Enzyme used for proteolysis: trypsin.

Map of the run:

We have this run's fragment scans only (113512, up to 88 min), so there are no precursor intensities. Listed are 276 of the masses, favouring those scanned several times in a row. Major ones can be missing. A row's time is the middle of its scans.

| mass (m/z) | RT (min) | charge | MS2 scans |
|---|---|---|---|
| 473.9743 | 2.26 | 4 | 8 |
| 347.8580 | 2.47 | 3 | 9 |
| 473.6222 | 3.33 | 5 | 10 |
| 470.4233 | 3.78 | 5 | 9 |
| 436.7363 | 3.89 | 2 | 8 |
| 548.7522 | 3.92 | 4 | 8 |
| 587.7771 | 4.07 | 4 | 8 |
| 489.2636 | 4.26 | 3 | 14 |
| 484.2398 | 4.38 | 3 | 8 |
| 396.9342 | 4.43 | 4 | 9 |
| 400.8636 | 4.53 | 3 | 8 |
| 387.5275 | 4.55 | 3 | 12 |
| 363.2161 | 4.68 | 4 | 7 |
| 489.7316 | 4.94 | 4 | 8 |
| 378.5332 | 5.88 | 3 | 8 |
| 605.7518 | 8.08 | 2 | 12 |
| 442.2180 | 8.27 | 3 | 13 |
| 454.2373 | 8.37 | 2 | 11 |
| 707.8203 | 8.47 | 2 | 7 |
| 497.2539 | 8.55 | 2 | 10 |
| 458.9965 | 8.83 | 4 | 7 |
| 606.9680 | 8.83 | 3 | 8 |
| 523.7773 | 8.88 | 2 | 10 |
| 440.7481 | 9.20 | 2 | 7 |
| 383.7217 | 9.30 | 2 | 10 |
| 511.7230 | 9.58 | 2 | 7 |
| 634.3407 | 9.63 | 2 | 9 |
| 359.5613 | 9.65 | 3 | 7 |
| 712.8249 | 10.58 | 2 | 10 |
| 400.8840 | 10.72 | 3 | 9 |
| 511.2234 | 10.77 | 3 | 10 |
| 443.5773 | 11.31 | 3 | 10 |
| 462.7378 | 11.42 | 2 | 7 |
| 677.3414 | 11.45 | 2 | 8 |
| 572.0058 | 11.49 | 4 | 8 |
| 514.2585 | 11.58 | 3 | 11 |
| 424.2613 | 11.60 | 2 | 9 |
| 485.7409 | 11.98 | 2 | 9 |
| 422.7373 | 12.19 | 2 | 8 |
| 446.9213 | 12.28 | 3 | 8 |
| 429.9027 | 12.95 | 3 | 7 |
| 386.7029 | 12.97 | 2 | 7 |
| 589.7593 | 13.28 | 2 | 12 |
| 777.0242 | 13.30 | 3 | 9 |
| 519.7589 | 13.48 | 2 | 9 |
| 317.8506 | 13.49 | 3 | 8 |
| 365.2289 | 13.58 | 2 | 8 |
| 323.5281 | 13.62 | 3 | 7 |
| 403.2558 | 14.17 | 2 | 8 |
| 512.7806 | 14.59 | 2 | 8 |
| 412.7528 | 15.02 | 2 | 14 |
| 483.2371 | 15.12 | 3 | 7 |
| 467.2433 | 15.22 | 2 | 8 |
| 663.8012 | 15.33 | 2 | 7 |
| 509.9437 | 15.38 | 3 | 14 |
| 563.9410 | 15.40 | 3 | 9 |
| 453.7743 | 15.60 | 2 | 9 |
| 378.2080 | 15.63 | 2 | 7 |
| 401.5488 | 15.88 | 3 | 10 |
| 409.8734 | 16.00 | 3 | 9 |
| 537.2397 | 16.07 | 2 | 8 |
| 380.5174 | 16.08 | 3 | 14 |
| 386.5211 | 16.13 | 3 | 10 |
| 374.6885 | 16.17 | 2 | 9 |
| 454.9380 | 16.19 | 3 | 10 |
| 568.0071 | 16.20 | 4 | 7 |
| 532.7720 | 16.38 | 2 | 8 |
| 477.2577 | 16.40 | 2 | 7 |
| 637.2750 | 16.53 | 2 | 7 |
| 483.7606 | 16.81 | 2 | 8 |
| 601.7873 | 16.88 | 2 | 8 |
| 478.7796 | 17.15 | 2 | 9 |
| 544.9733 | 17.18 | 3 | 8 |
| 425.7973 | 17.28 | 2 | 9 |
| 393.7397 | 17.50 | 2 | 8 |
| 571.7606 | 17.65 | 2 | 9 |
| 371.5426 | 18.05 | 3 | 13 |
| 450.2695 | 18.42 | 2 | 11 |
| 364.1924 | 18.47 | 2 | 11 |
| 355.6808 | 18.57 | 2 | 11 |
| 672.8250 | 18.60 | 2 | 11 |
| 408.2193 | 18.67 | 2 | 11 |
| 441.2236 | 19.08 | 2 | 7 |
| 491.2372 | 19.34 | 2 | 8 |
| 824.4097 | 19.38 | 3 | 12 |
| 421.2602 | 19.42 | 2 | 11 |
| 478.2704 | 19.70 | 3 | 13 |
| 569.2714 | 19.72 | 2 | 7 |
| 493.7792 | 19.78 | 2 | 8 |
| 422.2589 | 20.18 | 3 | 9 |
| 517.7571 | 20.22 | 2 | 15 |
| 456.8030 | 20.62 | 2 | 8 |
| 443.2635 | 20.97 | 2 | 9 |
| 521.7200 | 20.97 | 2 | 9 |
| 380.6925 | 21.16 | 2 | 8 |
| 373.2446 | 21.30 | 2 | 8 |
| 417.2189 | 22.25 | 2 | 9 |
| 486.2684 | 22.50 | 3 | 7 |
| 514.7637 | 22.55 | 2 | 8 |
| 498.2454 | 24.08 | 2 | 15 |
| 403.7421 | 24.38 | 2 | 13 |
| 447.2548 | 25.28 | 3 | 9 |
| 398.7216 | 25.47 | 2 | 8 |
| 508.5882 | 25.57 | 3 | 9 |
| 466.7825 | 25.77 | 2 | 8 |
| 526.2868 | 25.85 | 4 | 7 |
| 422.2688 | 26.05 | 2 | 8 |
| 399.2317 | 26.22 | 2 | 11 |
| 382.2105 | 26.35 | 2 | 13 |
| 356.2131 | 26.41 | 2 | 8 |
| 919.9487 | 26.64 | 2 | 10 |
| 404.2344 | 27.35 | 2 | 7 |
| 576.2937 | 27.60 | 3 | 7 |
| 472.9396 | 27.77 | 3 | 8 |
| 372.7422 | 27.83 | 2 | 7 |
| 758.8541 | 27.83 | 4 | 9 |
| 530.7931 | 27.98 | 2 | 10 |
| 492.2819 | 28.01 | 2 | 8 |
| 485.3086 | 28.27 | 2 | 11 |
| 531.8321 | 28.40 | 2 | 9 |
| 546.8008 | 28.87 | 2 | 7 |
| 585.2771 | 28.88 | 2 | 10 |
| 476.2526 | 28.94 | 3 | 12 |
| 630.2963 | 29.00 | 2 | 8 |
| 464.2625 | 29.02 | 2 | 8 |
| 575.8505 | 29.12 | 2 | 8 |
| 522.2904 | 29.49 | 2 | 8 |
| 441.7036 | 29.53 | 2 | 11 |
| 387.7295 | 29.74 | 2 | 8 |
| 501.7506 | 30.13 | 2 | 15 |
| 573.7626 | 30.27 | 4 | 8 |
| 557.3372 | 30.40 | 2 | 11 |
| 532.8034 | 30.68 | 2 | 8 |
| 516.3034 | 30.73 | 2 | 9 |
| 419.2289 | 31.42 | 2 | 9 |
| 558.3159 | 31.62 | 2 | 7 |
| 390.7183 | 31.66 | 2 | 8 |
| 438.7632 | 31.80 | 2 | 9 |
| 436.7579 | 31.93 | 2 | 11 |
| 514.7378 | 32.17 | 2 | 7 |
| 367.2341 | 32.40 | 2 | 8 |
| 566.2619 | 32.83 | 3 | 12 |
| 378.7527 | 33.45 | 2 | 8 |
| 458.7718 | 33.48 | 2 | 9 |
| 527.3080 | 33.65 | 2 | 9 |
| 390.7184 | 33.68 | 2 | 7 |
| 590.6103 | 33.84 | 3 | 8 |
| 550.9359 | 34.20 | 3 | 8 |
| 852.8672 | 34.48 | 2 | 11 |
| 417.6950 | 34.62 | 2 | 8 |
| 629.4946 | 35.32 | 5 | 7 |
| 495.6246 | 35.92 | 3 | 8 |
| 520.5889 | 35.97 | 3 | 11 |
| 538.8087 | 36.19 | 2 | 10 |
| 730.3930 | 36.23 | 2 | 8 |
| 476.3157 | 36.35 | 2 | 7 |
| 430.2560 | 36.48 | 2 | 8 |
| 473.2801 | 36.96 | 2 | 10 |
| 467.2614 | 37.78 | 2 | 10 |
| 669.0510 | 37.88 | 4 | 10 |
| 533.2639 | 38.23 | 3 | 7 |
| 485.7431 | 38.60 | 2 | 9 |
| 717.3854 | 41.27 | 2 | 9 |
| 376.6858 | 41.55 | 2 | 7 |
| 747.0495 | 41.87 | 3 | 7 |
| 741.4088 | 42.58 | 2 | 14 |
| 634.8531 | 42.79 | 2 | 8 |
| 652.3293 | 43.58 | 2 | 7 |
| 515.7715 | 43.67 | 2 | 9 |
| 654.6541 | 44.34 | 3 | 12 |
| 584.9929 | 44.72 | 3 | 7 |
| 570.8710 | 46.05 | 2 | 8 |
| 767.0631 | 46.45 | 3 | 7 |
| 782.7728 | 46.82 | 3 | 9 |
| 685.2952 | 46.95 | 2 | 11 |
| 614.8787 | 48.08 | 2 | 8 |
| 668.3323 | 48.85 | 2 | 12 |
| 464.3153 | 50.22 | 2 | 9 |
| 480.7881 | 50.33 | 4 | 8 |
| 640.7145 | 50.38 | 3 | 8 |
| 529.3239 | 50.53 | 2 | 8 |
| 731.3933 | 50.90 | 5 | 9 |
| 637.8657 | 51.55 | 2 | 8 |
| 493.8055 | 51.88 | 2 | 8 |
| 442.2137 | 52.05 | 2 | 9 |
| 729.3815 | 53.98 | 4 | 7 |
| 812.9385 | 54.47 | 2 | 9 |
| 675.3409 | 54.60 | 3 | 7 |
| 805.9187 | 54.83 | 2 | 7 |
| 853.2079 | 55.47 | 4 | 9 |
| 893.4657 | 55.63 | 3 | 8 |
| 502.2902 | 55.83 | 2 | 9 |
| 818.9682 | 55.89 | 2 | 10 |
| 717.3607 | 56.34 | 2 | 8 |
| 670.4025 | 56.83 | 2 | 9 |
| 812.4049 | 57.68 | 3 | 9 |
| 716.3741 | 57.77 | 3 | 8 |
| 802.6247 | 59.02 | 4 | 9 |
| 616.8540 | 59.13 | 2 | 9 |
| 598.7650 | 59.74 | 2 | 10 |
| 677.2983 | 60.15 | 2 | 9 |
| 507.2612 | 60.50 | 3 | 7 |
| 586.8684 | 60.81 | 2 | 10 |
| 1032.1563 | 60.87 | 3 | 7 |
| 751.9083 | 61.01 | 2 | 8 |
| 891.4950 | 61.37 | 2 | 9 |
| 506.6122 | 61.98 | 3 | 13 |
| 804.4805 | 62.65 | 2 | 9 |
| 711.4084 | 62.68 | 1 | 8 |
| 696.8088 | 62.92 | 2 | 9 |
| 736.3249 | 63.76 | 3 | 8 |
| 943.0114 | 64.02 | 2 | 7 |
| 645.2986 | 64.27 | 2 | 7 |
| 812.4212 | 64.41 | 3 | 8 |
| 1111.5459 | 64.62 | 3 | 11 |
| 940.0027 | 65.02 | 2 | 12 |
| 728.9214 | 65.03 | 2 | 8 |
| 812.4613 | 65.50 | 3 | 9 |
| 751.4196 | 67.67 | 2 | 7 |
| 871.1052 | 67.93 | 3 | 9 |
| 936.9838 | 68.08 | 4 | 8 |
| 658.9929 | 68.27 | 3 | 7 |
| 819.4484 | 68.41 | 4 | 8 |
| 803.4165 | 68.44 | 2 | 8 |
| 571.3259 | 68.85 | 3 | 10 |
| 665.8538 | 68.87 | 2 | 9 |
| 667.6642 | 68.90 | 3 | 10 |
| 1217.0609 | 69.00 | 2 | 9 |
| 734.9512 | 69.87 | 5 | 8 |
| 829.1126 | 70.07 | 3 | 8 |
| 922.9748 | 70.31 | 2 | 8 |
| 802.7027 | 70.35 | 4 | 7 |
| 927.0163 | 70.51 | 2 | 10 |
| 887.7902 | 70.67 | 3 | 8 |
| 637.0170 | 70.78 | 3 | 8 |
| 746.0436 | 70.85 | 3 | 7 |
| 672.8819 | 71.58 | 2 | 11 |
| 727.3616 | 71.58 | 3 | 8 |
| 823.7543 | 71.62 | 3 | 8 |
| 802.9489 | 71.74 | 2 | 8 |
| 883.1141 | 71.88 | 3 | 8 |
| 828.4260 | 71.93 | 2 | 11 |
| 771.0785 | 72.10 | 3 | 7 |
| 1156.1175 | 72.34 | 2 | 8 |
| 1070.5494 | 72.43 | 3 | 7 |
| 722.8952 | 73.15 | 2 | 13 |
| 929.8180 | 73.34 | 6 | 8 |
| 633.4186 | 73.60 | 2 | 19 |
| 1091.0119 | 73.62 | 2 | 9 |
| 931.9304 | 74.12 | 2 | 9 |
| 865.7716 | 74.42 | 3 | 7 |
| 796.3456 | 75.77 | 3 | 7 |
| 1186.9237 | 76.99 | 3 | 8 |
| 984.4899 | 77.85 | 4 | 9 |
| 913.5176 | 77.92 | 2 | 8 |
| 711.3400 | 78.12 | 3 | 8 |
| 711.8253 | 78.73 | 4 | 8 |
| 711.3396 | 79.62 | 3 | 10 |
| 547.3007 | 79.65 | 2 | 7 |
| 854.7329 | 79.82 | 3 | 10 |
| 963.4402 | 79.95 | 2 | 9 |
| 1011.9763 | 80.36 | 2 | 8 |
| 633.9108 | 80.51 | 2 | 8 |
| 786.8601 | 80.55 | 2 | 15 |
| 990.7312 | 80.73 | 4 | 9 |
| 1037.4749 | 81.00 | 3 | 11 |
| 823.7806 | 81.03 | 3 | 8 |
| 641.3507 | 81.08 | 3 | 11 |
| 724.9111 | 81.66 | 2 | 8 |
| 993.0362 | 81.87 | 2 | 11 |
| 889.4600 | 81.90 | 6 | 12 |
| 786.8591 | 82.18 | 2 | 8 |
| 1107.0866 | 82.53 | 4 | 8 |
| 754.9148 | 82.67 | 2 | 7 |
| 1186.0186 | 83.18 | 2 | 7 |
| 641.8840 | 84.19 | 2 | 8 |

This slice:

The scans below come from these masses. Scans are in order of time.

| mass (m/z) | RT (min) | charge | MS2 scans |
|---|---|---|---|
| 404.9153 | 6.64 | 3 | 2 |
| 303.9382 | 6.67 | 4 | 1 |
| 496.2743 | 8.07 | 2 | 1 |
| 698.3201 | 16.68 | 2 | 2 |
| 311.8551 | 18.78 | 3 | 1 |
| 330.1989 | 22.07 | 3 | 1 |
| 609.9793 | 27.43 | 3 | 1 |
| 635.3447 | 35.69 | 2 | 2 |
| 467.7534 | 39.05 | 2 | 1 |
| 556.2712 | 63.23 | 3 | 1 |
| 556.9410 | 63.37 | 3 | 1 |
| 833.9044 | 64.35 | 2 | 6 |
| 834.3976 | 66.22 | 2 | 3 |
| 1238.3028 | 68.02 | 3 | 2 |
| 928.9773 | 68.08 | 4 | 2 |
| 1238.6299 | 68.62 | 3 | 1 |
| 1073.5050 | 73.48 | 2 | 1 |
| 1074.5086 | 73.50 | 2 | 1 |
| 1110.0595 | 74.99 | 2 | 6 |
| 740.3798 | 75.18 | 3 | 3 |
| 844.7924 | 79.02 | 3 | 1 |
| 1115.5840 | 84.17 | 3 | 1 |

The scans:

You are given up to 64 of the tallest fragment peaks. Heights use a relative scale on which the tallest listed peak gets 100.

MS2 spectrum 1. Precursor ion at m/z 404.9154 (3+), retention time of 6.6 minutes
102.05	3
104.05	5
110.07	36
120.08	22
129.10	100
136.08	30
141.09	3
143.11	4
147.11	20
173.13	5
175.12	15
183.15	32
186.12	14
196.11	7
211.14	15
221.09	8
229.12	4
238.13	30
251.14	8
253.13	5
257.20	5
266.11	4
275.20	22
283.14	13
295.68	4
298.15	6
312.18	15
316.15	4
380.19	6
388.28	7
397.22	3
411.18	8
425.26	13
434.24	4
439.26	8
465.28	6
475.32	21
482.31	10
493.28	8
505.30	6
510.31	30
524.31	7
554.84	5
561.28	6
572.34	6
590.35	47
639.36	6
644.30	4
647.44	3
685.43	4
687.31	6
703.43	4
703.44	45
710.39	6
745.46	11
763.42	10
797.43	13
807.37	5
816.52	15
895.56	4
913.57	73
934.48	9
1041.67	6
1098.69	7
Best candidate: NGKPILDSIKK (confidence 0.99)
Fragment ions: y1-H2O at 129.10, y1 at 147.11, y2-H2O at 257.20, b3-NH3 at 283.14, y5++ at 295.68, int(LDS) at 316.15, b4-NH3 at 380.19, b4 at 397.22, int(PILD) at 439.26, y4 at 475.32, b5-NH3 at 493.28, b5 at 510.31, y5-H2O at 572.34, y5 at 590.35, y6-H2O at 685.43, y6 at 703.44, y7 at 816.52, y8-H2O at 895.56, y8 at 913.57, y9 at 1041.67, y10 at 1098.69

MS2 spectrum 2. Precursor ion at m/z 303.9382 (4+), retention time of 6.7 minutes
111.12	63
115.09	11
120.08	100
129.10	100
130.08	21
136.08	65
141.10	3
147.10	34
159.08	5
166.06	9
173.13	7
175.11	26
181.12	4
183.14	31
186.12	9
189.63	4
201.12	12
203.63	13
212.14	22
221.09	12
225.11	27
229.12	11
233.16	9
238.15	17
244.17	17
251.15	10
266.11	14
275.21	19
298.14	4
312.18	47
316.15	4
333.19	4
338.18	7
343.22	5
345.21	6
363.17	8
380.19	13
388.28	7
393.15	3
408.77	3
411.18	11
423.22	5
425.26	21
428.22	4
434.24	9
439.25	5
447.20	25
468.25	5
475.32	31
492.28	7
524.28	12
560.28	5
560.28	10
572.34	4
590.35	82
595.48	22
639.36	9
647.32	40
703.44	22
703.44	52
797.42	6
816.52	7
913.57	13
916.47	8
Same neutral mass as scan 1, in a different charge state and at about the same time. The peaks in common include that scan's y4, y5, y6, y7 and y8.
Best candidate: NGKPILDSIKK (confidence 0.99)
Fragment ions: y1-H2O at 129.10, y2 at 275.21, y6-H2O++ at 343.22, b4-NH3 at 380.19, y7++ at 408.77, y4 at 475.32, y5-H2O at 572.34, y5 at 590.35, y6 at 703.44, y7 at 816.52, y8 at 913.57

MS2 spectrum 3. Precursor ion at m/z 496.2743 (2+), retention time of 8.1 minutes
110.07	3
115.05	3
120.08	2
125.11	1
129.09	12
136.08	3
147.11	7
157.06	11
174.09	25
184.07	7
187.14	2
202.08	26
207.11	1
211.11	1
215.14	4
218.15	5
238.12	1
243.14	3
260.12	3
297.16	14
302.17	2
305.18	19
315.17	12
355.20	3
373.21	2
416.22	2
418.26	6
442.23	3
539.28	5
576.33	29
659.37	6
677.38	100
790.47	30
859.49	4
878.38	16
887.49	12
Best candidate: NSITGTISAK (confidence 0.99)
Fragment ions: y1 at 147.11, a2 at 174.09, b2-H2O at 184.07, int(IT-CO) at 187.14, b2 at 202.08, int(IT) at 215.14, y2 at 218.15, int(TGT) at 260.12, b3-H2O at 297.16, int(SIT) at 302.17, y3 at 305.18, b3 at 315.17, int(ITGT) at 373.21, b4 at 416.22, y4 at 418.26, y6 at 576.33, y7-H2O at 659.37, y7 at 677.38, y8 at 790.47, y9-H2O at 859.49

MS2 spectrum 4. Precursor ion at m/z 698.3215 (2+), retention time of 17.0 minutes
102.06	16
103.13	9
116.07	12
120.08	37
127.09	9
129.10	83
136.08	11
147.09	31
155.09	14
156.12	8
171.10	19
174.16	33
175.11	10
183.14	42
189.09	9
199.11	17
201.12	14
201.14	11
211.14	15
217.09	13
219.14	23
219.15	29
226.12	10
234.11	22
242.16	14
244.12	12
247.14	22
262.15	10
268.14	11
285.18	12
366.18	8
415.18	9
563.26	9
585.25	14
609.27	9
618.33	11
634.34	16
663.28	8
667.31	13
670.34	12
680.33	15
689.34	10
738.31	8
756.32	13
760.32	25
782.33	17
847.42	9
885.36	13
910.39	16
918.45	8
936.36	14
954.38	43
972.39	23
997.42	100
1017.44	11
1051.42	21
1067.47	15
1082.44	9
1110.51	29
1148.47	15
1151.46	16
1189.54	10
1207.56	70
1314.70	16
Best candidate: STPLSQDEFESR (confidence 0.99)
Fragment ions: immonium F at 120.08, b2 at 189.09, y5 at 667.31, y6 at 782.33, y7 at 910.39, y8 at 997.42, y9 at 1110.51, y10-H2O at 1189.54, y10 at 1207.56

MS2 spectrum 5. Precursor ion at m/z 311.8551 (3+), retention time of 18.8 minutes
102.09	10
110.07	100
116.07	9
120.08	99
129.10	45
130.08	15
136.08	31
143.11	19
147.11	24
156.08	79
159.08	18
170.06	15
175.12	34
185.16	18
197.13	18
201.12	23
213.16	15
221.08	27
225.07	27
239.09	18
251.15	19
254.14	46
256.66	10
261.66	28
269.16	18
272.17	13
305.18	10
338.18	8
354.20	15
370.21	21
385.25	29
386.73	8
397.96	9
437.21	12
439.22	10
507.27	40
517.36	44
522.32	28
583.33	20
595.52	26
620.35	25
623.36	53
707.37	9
Best candidate: LLSLHTLH (confidence 0.99)
Fragment ions: immonium H at 110.07, y1 at 156.08, y2-H2O at 251.15, y4++ at 254.14, y2 at 269.16, y6++ at 354.20, y3 at 370.21, y4 at 507.27, y5 at 620.35, y6 at 707.37

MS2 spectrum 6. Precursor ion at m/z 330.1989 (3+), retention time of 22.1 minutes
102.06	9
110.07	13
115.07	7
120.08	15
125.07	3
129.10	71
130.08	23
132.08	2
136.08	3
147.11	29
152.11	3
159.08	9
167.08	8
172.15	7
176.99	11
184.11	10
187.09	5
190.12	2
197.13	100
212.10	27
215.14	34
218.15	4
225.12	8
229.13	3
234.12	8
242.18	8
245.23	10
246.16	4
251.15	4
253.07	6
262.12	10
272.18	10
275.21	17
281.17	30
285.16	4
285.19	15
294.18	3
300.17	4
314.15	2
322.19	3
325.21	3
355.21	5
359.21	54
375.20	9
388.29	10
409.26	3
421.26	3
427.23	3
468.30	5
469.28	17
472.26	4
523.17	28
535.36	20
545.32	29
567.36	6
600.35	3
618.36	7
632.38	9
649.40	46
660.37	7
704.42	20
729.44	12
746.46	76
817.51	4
Best candidate: ELPNFLKK (confidence 0.99)
Fragment ions: immonium F at 120.08, y1-NH3 at 130.08, y1 at 147.11, a2 at 215.14, b2-H2O at 225.12, y2 at 275.21, y5++ at 325.21, int(NFL) at 375.20, y3 at 388.29, int(LPNF) at 472.26, y4 at 535.36, int(PNFLK) at 600.35, y5-NH3 at 632.38, y5 at 649.40, y6-NH3 at 729.44, y6 at 746.46

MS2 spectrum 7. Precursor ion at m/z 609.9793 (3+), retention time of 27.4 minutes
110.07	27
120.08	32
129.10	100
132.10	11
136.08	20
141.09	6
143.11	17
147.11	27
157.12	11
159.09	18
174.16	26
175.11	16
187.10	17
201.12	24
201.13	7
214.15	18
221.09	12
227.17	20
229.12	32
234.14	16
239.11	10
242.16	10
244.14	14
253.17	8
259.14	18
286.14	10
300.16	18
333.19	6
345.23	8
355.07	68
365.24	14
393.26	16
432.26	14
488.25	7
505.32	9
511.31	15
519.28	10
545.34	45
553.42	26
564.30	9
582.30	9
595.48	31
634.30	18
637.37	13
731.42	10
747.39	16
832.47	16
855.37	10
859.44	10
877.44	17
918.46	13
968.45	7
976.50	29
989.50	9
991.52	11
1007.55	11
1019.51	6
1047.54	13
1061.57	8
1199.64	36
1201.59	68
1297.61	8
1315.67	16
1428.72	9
Best candidate: LDAVLNPDAHEYAAISK selected as M+1 (confidence 0.95)
Fragment ions: immonium H at 110.07, immonium Y at 136.08, y1 at 147.11, a2 at 201.12, b2 at 229.12, y2 at 234.14, int(DAV) at 286.14, b3 at 300.16, y8 at 918.46, y9 at 989.50, y11 at 1201.59, y12-H2O at 1297.61, y13 at 1428.72

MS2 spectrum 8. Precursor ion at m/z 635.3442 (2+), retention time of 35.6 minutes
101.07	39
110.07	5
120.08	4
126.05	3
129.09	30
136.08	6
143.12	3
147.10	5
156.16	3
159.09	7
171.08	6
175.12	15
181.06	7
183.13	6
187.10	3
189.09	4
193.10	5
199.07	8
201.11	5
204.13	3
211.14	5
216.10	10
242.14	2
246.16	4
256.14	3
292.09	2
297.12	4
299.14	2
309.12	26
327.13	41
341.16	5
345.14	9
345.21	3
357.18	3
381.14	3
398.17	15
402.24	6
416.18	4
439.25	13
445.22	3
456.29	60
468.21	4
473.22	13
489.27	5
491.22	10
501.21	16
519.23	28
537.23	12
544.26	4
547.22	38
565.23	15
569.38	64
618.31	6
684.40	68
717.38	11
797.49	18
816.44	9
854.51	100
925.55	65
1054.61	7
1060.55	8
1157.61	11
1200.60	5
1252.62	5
Best candidate: ESQAGIDIPLAR (confidence 0.99)
Fragment ions: immonium Q at 101.07, y1 at 175.12, a2 at 189.09, b2-H2O at 199.07, int(SQ) at 216.10, y2 at 246.16, b3-H2O at 327.13, b3 at 345.14, int(AGID) at 357.18, b4-H2O at 398.17, b4 at 416.18, int(IDIP) at 439.25, y5 at 569.38, y6 at 684.40, y7 at 797.49, y8 at 854.51, y9 at 925.55

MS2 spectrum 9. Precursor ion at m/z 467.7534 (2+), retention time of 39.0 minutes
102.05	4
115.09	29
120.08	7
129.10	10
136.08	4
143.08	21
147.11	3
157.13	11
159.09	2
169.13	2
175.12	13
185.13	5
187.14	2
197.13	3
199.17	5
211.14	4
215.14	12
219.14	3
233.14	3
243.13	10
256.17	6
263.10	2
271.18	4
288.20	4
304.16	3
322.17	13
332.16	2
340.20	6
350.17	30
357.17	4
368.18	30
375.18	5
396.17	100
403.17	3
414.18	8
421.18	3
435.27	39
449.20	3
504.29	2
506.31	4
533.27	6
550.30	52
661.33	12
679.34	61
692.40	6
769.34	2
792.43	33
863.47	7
Best candidate: AAIEDFLR (confidence 0.65); AAEIDFLR (confidence 0.05)
Fragment ions, taking the likeliest candidate: immonium E at 102.05, a2 at 115.09, immonium F at 120.08, b2 at 143.08, y1 at 175.12, int(AI) at 185.13, int(IE-CO) at 215.14, int(IE) at 243.13, b3 at 256.17, int(DF) at 263.10, y2-NH3 at 271.18, y2 at 288.20, y3 at 435.27, y4-NH3 at 533.27, y4 at 550.30, y5-H2O at 661.33, y5 at 679.34, y6 at 792.43, y7 at 863.47

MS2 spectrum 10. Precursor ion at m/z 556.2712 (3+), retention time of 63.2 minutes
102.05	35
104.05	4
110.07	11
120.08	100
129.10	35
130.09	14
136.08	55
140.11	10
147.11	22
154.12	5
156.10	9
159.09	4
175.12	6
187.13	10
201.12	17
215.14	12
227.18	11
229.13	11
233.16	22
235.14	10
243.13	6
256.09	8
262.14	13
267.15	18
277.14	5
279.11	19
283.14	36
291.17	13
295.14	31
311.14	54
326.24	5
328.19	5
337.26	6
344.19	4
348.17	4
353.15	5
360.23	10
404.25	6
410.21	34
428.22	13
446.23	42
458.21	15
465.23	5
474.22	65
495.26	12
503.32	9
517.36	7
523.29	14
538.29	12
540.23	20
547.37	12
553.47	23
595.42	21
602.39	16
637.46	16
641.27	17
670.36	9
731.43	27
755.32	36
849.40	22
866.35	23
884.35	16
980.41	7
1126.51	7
Best candidate: FYVIFLENTDYDK (confidence 0.99)
Fragment ions: immonium E at 102.05, immonium F at 120.08, y1-H2O at 129.10, y1-NH3 at 130.09, immonium Y at 136.08, y1 at 147.11, int(LE) at 243.13, y2 at 262.14, a2 at 283.14, b2 at 311.14, int(VIF) at 360.23, b3 at 410.21, b4 at 523.29, y4 at 540.23, y5 at 641.27, b5 at 670.36, y6 at 755.32, y7-H2O at 866.35, y7 at 884.35, y8-NH3 at 980.41, y9-H2O at 1126.51

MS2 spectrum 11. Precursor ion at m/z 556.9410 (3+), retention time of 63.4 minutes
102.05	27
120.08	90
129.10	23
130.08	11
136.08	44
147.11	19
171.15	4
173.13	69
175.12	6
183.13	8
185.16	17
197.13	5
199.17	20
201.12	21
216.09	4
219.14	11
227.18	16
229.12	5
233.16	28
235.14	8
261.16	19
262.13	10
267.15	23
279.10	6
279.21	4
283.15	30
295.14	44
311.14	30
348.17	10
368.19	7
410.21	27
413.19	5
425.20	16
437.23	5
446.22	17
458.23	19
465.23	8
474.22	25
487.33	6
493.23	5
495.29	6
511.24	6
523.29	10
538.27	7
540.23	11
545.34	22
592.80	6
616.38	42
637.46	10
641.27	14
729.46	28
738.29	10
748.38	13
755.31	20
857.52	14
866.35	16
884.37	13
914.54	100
Best candidate: FYVIFLENTDYDK selected as M+2 (confidence 0.99)
Fragment ions: immonium E at 102.05, immonium F at 120.08, immonium Y at 136.08, y1 at 147.11, a2 at 283.15, b2 at 311.14, b3 at 410.21, y3 at 425.20, a4 at 495.29, b4 at 523.29, y4 at 540.23, y5 at 641.27, y6-NH3 at 738.29, y6 at 755.31, y7-H2O at 866.35, y7 at 884.37

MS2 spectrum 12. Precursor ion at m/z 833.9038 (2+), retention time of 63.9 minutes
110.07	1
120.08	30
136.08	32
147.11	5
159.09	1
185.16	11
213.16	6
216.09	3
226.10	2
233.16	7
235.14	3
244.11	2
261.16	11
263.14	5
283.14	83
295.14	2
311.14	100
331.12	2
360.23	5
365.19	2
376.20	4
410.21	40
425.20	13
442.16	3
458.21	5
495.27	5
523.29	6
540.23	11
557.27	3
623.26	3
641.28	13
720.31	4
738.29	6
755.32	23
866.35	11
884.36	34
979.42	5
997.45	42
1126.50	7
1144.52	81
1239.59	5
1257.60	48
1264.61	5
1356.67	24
The same neutral mass as scan 10, at another charge. The peaks in common include scan 10's b2, b3, y1, y4, y5, y6 and y7.
Best candidate: FYVIFLENTDYDK (confidence 0.99)
Fragment ions: immonium F at 120.08, immonium Y at 136.08, y1 at 147.11, int(VI-CO) at 185.16, int(VI) at 213.16, int(IF-CO) at 233.16, int(YV-CO) at 235.14, int(IF) at 261.16, int(YV) at 263.14, a2 at 283.14, b2 at 311.14, int(NTD) at 331.12, int(VIF) at 360.23, b3 at 410.21, y3 at 425.20, y4 at 540.23, y5-H2O at 623.26, y5 at 641.28, y6-NH3 at 738.29, y6 at 755.32, y7-H2O at 866.35, y7 at 884.36, y8 at 997.45, y9-H2O at 1126.50, y9 at 1144.52, y10-H2O at 1239.59, y10 at 1257.60, y11 at 1356.67

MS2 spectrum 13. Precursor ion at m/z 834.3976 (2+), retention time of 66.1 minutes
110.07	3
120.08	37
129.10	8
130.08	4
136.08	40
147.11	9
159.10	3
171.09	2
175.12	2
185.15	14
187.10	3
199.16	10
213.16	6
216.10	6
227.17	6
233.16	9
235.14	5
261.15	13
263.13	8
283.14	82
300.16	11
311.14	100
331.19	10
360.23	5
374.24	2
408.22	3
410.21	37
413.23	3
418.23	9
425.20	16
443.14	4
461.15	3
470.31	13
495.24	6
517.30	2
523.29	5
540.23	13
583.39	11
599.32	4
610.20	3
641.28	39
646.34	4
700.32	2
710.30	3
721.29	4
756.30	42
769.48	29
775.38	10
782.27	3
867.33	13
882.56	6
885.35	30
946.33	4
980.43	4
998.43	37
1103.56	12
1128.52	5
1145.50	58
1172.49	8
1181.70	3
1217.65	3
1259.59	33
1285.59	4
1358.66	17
Compared with scan 12, this peptide measures about 0.99 Da heavier. Shared peaks include that scan's b2, b3, y1, y3, y4 and y5. Shifted by that mass: that scan's y6 to 756.30, y7 to 885.35, y8 to 998.43, y9 to 1145.50.
Best candidate: FYVIFLEN[+0.9840]TDYDK (confidence 0.99)
Fragment ions: immonium F at 120.08, immonium Y at 136.08, y1 at 147.11, int(VI) at 213.16, a2 at 283.14, b2 at 311.14, int(VIF) at 360.23, int(IFL) at 374.24, b3 at 410.21, y3 at 425.20, int(EN[+0.9840]TD) at 461.15, b4 at 523.29, y4 at 540.23, y5 at 641.28, y6 at 756.30, y7-H2O at 867.33, y7 at 885.35, y8-H2O at 980.43, y8 at 998.43, y9 at 1145.50

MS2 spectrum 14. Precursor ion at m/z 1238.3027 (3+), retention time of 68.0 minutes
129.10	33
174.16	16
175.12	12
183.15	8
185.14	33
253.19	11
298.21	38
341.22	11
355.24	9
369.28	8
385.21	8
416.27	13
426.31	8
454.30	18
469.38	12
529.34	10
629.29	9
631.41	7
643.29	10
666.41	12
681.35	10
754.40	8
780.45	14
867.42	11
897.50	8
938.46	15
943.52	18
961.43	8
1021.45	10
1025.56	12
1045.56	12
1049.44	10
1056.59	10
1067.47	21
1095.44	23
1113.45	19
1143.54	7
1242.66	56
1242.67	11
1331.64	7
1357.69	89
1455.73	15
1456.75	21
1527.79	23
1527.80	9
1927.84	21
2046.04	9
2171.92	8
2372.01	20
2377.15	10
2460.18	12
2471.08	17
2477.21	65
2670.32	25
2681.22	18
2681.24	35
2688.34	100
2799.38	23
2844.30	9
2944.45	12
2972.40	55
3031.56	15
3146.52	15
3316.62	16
Best candidate: LAIVGLDSGAQPITSEDGNFSLAVN[+0.9840]GEIYNHIQLR (confidence 0.99)
Fragment ions: y1 at 175.12, b3 at 298.21, int(AIVG) at 341.22, int(IQL) at 355.24, int(VGLD) at 385.21, y3 at 416.27, a5 at 426.31, b5 at 454.30, y4 at 529.34, int(PITSED) at 643.29, y5 at 666.41, y6 at 780.45, b10 at 897.50, y7 at 943.52, b11 at 1025.56, y8 at 1056.59, y10 at 1242.66, y11 at 1357.69, y12 at 1456.75, y13 at 1527.79, y18 at 2046.04, y21 at 2377.15, y22-H2O at 2460.18, y24-H2O at 2670.32, y24 at 2688.34, y25-NH3 at 2799.38, y27 at 2944.45, y29 at 3146.52, y31 at 3316.62

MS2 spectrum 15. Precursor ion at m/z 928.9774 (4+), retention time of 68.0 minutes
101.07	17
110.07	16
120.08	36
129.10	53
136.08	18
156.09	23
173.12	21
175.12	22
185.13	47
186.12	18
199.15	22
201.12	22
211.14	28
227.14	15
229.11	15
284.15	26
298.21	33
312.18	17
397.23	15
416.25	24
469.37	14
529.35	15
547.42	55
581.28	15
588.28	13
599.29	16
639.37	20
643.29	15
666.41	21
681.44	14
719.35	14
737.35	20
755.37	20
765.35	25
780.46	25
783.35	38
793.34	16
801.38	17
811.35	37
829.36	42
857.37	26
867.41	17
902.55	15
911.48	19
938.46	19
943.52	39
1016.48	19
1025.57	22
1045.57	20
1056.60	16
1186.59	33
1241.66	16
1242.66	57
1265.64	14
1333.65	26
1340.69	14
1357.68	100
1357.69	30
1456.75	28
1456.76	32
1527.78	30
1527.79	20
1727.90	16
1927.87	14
The same neutral mass as scan 14, at another charge and at about the same time. The peaks in common include scan 14's y5, y6, y7, y8, y10, y11, y12 and y13.
Best candidate: LAIVGLDSGAQPITSEDGNFSLAVN[+0.9840]GEIYNHIQLR (confidence 0.90)
Fragment ions: immonium Q at 101.07, immonium H at 110.07, immonium F at 120.08, immonium Y at 136.08, y1 at 175.12, b3 at 298.21, y4 at 529.35, y5 at 666.41, y6 at 780.46, y7 at 943.52, b11 at 1025.57, y8 at 1056.60, y10 at 1242.66, y11 at 1357.68, y12 at 1456.76, y13 at 1527.79, y15 at 1727.90

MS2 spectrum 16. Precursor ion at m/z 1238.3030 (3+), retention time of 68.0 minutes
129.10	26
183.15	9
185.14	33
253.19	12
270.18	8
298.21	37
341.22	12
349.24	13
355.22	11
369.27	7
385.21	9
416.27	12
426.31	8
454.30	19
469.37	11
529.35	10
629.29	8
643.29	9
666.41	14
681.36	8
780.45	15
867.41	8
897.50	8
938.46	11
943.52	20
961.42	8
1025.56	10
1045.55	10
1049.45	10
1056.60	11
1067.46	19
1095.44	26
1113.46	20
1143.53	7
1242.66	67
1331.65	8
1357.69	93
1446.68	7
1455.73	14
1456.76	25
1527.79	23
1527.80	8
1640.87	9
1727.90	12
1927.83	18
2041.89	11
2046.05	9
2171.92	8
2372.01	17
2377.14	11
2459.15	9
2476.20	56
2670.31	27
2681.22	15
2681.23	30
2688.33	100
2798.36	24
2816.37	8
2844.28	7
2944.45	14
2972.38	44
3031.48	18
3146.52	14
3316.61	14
The same precursor as scan 14 and at about the same time. Recurring here: that scan's y12, y13, y18, y21, y24, y27, y29 and y31.
Best candidate: LAIVGLDSGAQPITSEDGNFSLAVN[+0.9840]GEIYNHIQLR (confidence 0.99)
Fragment ions: b3 at 298.21, int(AIVG) at 341.22, int(VGLD) at 385.21, y3 at 416.27, a5 at 426.31, b5 at 454.30, y4 at 529.35, int(PITSED) at 643.29, y5 at 666.41, y6 at 780.45, b10 at 897.50, y7 at 943.52, b11 at 1025.56, y8 at 1056.60, y10 at 1242.66, y11 at 1357.69, y12 at 1456.76, y13 at 1527.79, y14 at 1640.87, y15 at 1727.90, y18 at 2046.05, y21 at 2377.14, y24-H2O at 2670.31, y24 at 2688.33, y25-H2O at 2798.36, y25 at 2816.37, y27 at 2944.45, y28 at 3031.48, y29 at 3146.52, y31 at 3316.61

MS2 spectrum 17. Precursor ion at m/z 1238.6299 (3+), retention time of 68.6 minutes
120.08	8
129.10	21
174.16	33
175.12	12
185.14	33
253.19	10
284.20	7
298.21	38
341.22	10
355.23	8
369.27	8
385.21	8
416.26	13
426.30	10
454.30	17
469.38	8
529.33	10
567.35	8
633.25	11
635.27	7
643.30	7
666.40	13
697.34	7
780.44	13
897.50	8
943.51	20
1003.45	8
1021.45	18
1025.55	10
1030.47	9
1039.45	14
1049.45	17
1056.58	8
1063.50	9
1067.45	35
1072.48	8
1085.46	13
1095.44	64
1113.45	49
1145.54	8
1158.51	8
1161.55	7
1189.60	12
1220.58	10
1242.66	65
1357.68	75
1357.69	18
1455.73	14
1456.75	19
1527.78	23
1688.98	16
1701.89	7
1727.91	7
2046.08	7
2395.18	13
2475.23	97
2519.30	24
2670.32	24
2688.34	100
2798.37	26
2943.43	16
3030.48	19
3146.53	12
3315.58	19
Best candidate: LAIVGLDSGAQPITSEDGNFSLAVN[+0.9840]GEIYNHIQLR selected as M+1 (confidence 0.90)
Fragment ions: immonium F at 120.08, int(AIV) at 284.20, b3 at 298.21, int(AIVG) at 341.22, int(IQL) at 355.23, int(VGLD) at 385.21, y3 at 416.26, a5 at 426.30, b5 at 454.30, y5 at 666.40, y6 at 780.44, b10 at 897.50, y7 at 943.51, b11 at 1025.55, y8 at 1056.58, y20++ at 1145.54, y10 at 1242.66, y11 at 1357.68, y12 at 1456.75, y13 at 1527.78, y15 at 1727.91, y18 at 2046.08, y24-H2O at 2670.32, y24 at 2688.34, y25-H2O at 2798.37, b30-NH3 at 3030.48, y29 at 3146.53

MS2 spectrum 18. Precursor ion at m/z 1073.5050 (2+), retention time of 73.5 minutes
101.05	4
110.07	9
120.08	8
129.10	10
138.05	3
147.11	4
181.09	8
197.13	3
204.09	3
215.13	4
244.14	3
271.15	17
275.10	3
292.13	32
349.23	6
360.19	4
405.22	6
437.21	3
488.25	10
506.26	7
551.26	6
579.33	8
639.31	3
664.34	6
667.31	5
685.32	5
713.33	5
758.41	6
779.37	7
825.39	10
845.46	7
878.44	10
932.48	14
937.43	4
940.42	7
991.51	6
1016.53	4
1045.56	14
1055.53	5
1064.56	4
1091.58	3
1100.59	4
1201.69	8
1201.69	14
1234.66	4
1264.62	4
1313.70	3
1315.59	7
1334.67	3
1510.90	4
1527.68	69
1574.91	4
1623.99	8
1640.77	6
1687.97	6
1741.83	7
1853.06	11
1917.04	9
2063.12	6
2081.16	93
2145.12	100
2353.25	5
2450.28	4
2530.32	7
Best candidate: YQITLPDEFVDMDQYIR (confidence 0.90)
Fragment ions: immonium F at 120.08, b2-NH3 at 275.10, b2 at 292.13, b3 at 405.22, b4-H2O at 488.25, b4 at 506.26, y4 at 579.33, y6 at 825.39, y7 at 940.42, y10 at 1315.59, y12 at 1527.68, y13 at 1640.77, y14 at 1741.83

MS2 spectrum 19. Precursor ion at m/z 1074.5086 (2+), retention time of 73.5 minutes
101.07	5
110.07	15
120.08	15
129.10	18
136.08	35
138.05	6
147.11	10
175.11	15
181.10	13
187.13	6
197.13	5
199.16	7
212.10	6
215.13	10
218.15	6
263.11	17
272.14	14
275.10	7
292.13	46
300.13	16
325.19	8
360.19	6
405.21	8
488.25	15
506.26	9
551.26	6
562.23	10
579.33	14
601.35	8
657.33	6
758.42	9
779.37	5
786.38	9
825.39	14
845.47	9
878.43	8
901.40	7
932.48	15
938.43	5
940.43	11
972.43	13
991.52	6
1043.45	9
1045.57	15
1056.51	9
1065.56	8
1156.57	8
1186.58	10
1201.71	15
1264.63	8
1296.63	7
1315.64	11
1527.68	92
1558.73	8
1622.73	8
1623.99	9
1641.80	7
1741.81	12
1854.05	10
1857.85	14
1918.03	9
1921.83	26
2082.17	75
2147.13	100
Best candidate: YQITLPDEFVDMDQYIR selected as M+2 (confidence 0.90)
Fragment ions: immonium Q at 101.07, immonium F at 120.08, immonium Y at 136.08, b2-NH3 at 275.10, b2 at 292.13, b3 at 405.21, b4-H2O at 488.25, b4 at 506.26, y4 at 579.33, y6 at 825.39, y12 at 1527.68, y14 at 1741.81

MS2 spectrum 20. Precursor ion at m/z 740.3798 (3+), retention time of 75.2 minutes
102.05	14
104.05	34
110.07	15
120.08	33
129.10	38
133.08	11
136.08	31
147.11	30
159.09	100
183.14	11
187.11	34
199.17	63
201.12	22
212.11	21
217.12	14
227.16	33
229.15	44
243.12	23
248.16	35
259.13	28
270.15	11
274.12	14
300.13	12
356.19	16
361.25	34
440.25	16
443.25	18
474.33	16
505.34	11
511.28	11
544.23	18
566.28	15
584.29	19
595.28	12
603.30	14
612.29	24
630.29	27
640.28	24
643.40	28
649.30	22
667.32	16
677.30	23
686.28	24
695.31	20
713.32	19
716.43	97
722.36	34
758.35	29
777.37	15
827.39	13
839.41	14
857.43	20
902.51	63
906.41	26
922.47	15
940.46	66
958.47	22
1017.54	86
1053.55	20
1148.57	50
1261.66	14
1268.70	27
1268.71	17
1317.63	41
Best candidate: LLSEGEEVTLMDWGNAIITK (confidence 0.99)
Fragment ions: immonium E at 102.05, immonium M at 104.05, y1 at 147.11, immonium W at 159.09, y2 at 248.16, int(GNAI) at 356.19, y3 at 361.25, b4 at 443.25, y4 at 474.33, y10-NH3++ at 566.28, y7 at 716.43, b7 at 758.35, b8-H2O at 839.41, b8 at 857.43, y8 at 902.51, b9-H2O at 940.46, b9 at 958.47, y9 at 1017.54, b10-H2O at 1053.55, y10 at 1148.57, y11 at 1261.66, b12 at 1317.63

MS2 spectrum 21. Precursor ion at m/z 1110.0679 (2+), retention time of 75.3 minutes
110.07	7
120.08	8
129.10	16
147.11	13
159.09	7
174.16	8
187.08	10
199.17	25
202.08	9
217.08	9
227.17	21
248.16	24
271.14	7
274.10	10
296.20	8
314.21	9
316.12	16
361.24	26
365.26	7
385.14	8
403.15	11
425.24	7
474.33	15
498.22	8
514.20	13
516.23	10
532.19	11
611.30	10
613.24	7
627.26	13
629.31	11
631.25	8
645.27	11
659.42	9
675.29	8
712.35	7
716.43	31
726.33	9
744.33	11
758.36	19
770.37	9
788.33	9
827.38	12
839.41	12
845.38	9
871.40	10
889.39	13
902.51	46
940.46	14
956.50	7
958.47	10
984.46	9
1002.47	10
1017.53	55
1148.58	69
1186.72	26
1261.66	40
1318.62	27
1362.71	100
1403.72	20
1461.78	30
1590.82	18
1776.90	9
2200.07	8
The same neutral mass as scan 20, at another charge and at about the same time. The peaks in common include that scan's y2, y3, y4, y7, y8, y9, y10 and y11.
Best candidate: LLSEGEEVTLMDWGNAIITK (confidence 0.99)
Fragment ions: y1-H2O at 129.10, int(SE) at 217.08, b2 at 227.17, y2 at 248.16, int(SEG) at 274.10, b3-H2O at 296.20, b3 at 314.21, y3 at 361.24, int(SEGE) at 403.15, b4-H2O at 425.24, y4 at 474.33, b6-H2O at 611.30, b6 at 629.31, y7 at 716.43, b7 at 758.36, b8-H2O at 839.41, y8 at 902.51, b9-H2O at 940.46, b9 at 958.47, y9 at 1017.53, y10 at 1148.58, y11 at 1261.66, y12 at 1362.71, y13 at 1461.78, y14 at 1590.82, y16 at 1776.90

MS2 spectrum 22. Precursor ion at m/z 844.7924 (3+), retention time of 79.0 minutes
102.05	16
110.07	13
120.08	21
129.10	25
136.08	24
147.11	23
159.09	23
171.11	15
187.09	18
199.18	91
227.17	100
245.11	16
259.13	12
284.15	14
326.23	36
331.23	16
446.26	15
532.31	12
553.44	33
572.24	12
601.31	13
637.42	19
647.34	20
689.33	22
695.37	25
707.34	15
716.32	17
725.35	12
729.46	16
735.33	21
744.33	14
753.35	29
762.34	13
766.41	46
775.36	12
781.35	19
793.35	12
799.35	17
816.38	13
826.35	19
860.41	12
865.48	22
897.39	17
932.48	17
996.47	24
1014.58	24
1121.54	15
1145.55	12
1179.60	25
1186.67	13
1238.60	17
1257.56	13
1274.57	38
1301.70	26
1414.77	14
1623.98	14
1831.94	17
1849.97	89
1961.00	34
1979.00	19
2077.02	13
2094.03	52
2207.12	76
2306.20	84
Best candidate: ILVLDEPSNHLDTAGLDALVDALK (confidence 0.99)
Fragment ions: immonium E at 102.05, immonium H at 110.07, b2 at 227.17, y3 at 331.23, y4 at 446.26, y7 at 729.46, y10 at 1014.58, y12 at 1186.67, y13 at 1301.70, y14 at 1414.77, y18-H2O at 1831.94, y18 at 1849.97, y19-H2O at 1961.00, y19 at 1979.00, y20-NH3 at 2077.02, y20 at 2094.03, y21 at 2207.12, y22 at 2306.20

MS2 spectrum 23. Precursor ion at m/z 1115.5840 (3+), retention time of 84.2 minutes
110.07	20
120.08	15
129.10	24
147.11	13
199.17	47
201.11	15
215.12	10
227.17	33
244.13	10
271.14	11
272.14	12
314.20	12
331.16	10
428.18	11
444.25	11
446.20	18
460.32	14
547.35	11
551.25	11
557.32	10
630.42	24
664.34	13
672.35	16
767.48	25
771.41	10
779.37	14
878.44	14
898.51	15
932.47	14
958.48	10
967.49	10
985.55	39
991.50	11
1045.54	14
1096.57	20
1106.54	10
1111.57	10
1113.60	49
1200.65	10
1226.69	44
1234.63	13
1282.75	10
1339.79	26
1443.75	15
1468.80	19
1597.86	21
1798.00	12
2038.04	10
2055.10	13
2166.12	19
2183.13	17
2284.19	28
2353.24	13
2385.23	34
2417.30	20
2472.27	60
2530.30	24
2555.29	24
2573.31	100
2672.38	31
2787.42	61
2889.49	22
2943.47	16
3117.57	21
Best candidate: LLSSGVDVTSTTQQESLEELIQSMHGLSLLK selected as M+1 (confidence 0.99)
Fragment ions: immonium H at 110.07, y1 at 147.11, int(SGV) at 244.13, int(TTQ) at 331.16, y4 at 460.32, b6 at 557.32, y6 at 630.42, b7 at 672.35, y7 at 767.48, y8 at 898.51, y9 at 985.55, y10-NH3 at 1096.57, y10 at 1113.60, y11 at 1226.69, y12 at 1339.79, y26++ at 1443.75, y13 at 1468.80, y14 at 1597.86, y16 at 1798.00, y18-NH3 at 2038.04, y18 at 2055.10, y19-NH3 at 2166.12, y19 at 2183.13, y20 at 2284.19, y21 at 2385.23, y22 at 2472.27, y23-H2O at 2555.29, y23 at 2573.31, y24 at 2672.38, y25 at 2787.42, y27 at 2943.47, y29 at 3117.57

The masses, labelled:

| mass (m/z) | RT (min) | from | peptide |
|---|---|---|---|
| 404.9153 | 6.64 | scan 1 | NGKPILDSIKK |
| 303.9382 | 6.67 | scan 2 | NGKPILDSIKK |
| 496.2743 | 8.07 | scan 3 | NSITGTISAK |
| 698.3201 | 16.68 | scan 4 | STPLSQDEFESR |
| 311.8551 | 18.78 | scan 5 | LLSLHTLH |
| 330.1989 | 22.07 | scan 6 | ELPNFLKK |
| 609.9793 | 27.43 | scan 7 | LDAVLNPDAHEYAAISK selected as M+1 |
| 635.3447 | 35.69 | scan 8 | ESQAGIDIPLAR |
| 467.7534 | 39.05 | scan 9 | AAIEDFLR (uncertain) |
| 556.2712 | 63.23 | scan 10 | FYVIFLENTDYDK |
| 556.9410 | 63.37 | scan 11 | FYVIFLENTDYDK selected as M+2 |
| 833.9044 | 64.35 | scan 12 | FYVIFLENTDYDK |
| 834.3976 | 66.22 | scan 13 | FYVIFLEN[+0.9840]TDYDK |
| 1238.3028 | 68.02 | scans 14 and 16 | LAIVGLDSGAQPITSEDGNFSLAVN[+0.9840]GEIYNHIQLR |
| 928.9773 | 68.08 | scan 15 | LAIVGLDSGAQPITSEDGNFSLAVN[+0.9840]GEIYNHIQLR |
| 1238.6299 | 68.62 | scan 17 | LAIVGLDSGAQPITSEDGNFSLAVN[+0.9840]GEIYNHIQLR selected as M+1 |
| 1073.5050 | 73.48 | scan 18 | YQITLPDEFVDMDQYIR |
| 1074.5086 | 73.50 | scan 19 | YQITLPDEFVDMDQYIR selected as M+2 |
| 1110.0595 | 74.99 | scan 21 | LLSEGEEVTLMDWGNAIITK |
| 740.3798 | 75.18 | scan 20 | LLSEGEEVTLMDWGNAIITK |
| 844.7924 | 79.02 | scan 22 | ILVLDEPSNHLDTAGLDALVDALK |
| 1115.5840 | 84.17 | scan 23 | LLSSGVDVTSTTQQESLEELIQSMHGLSLLK selected as M+1 |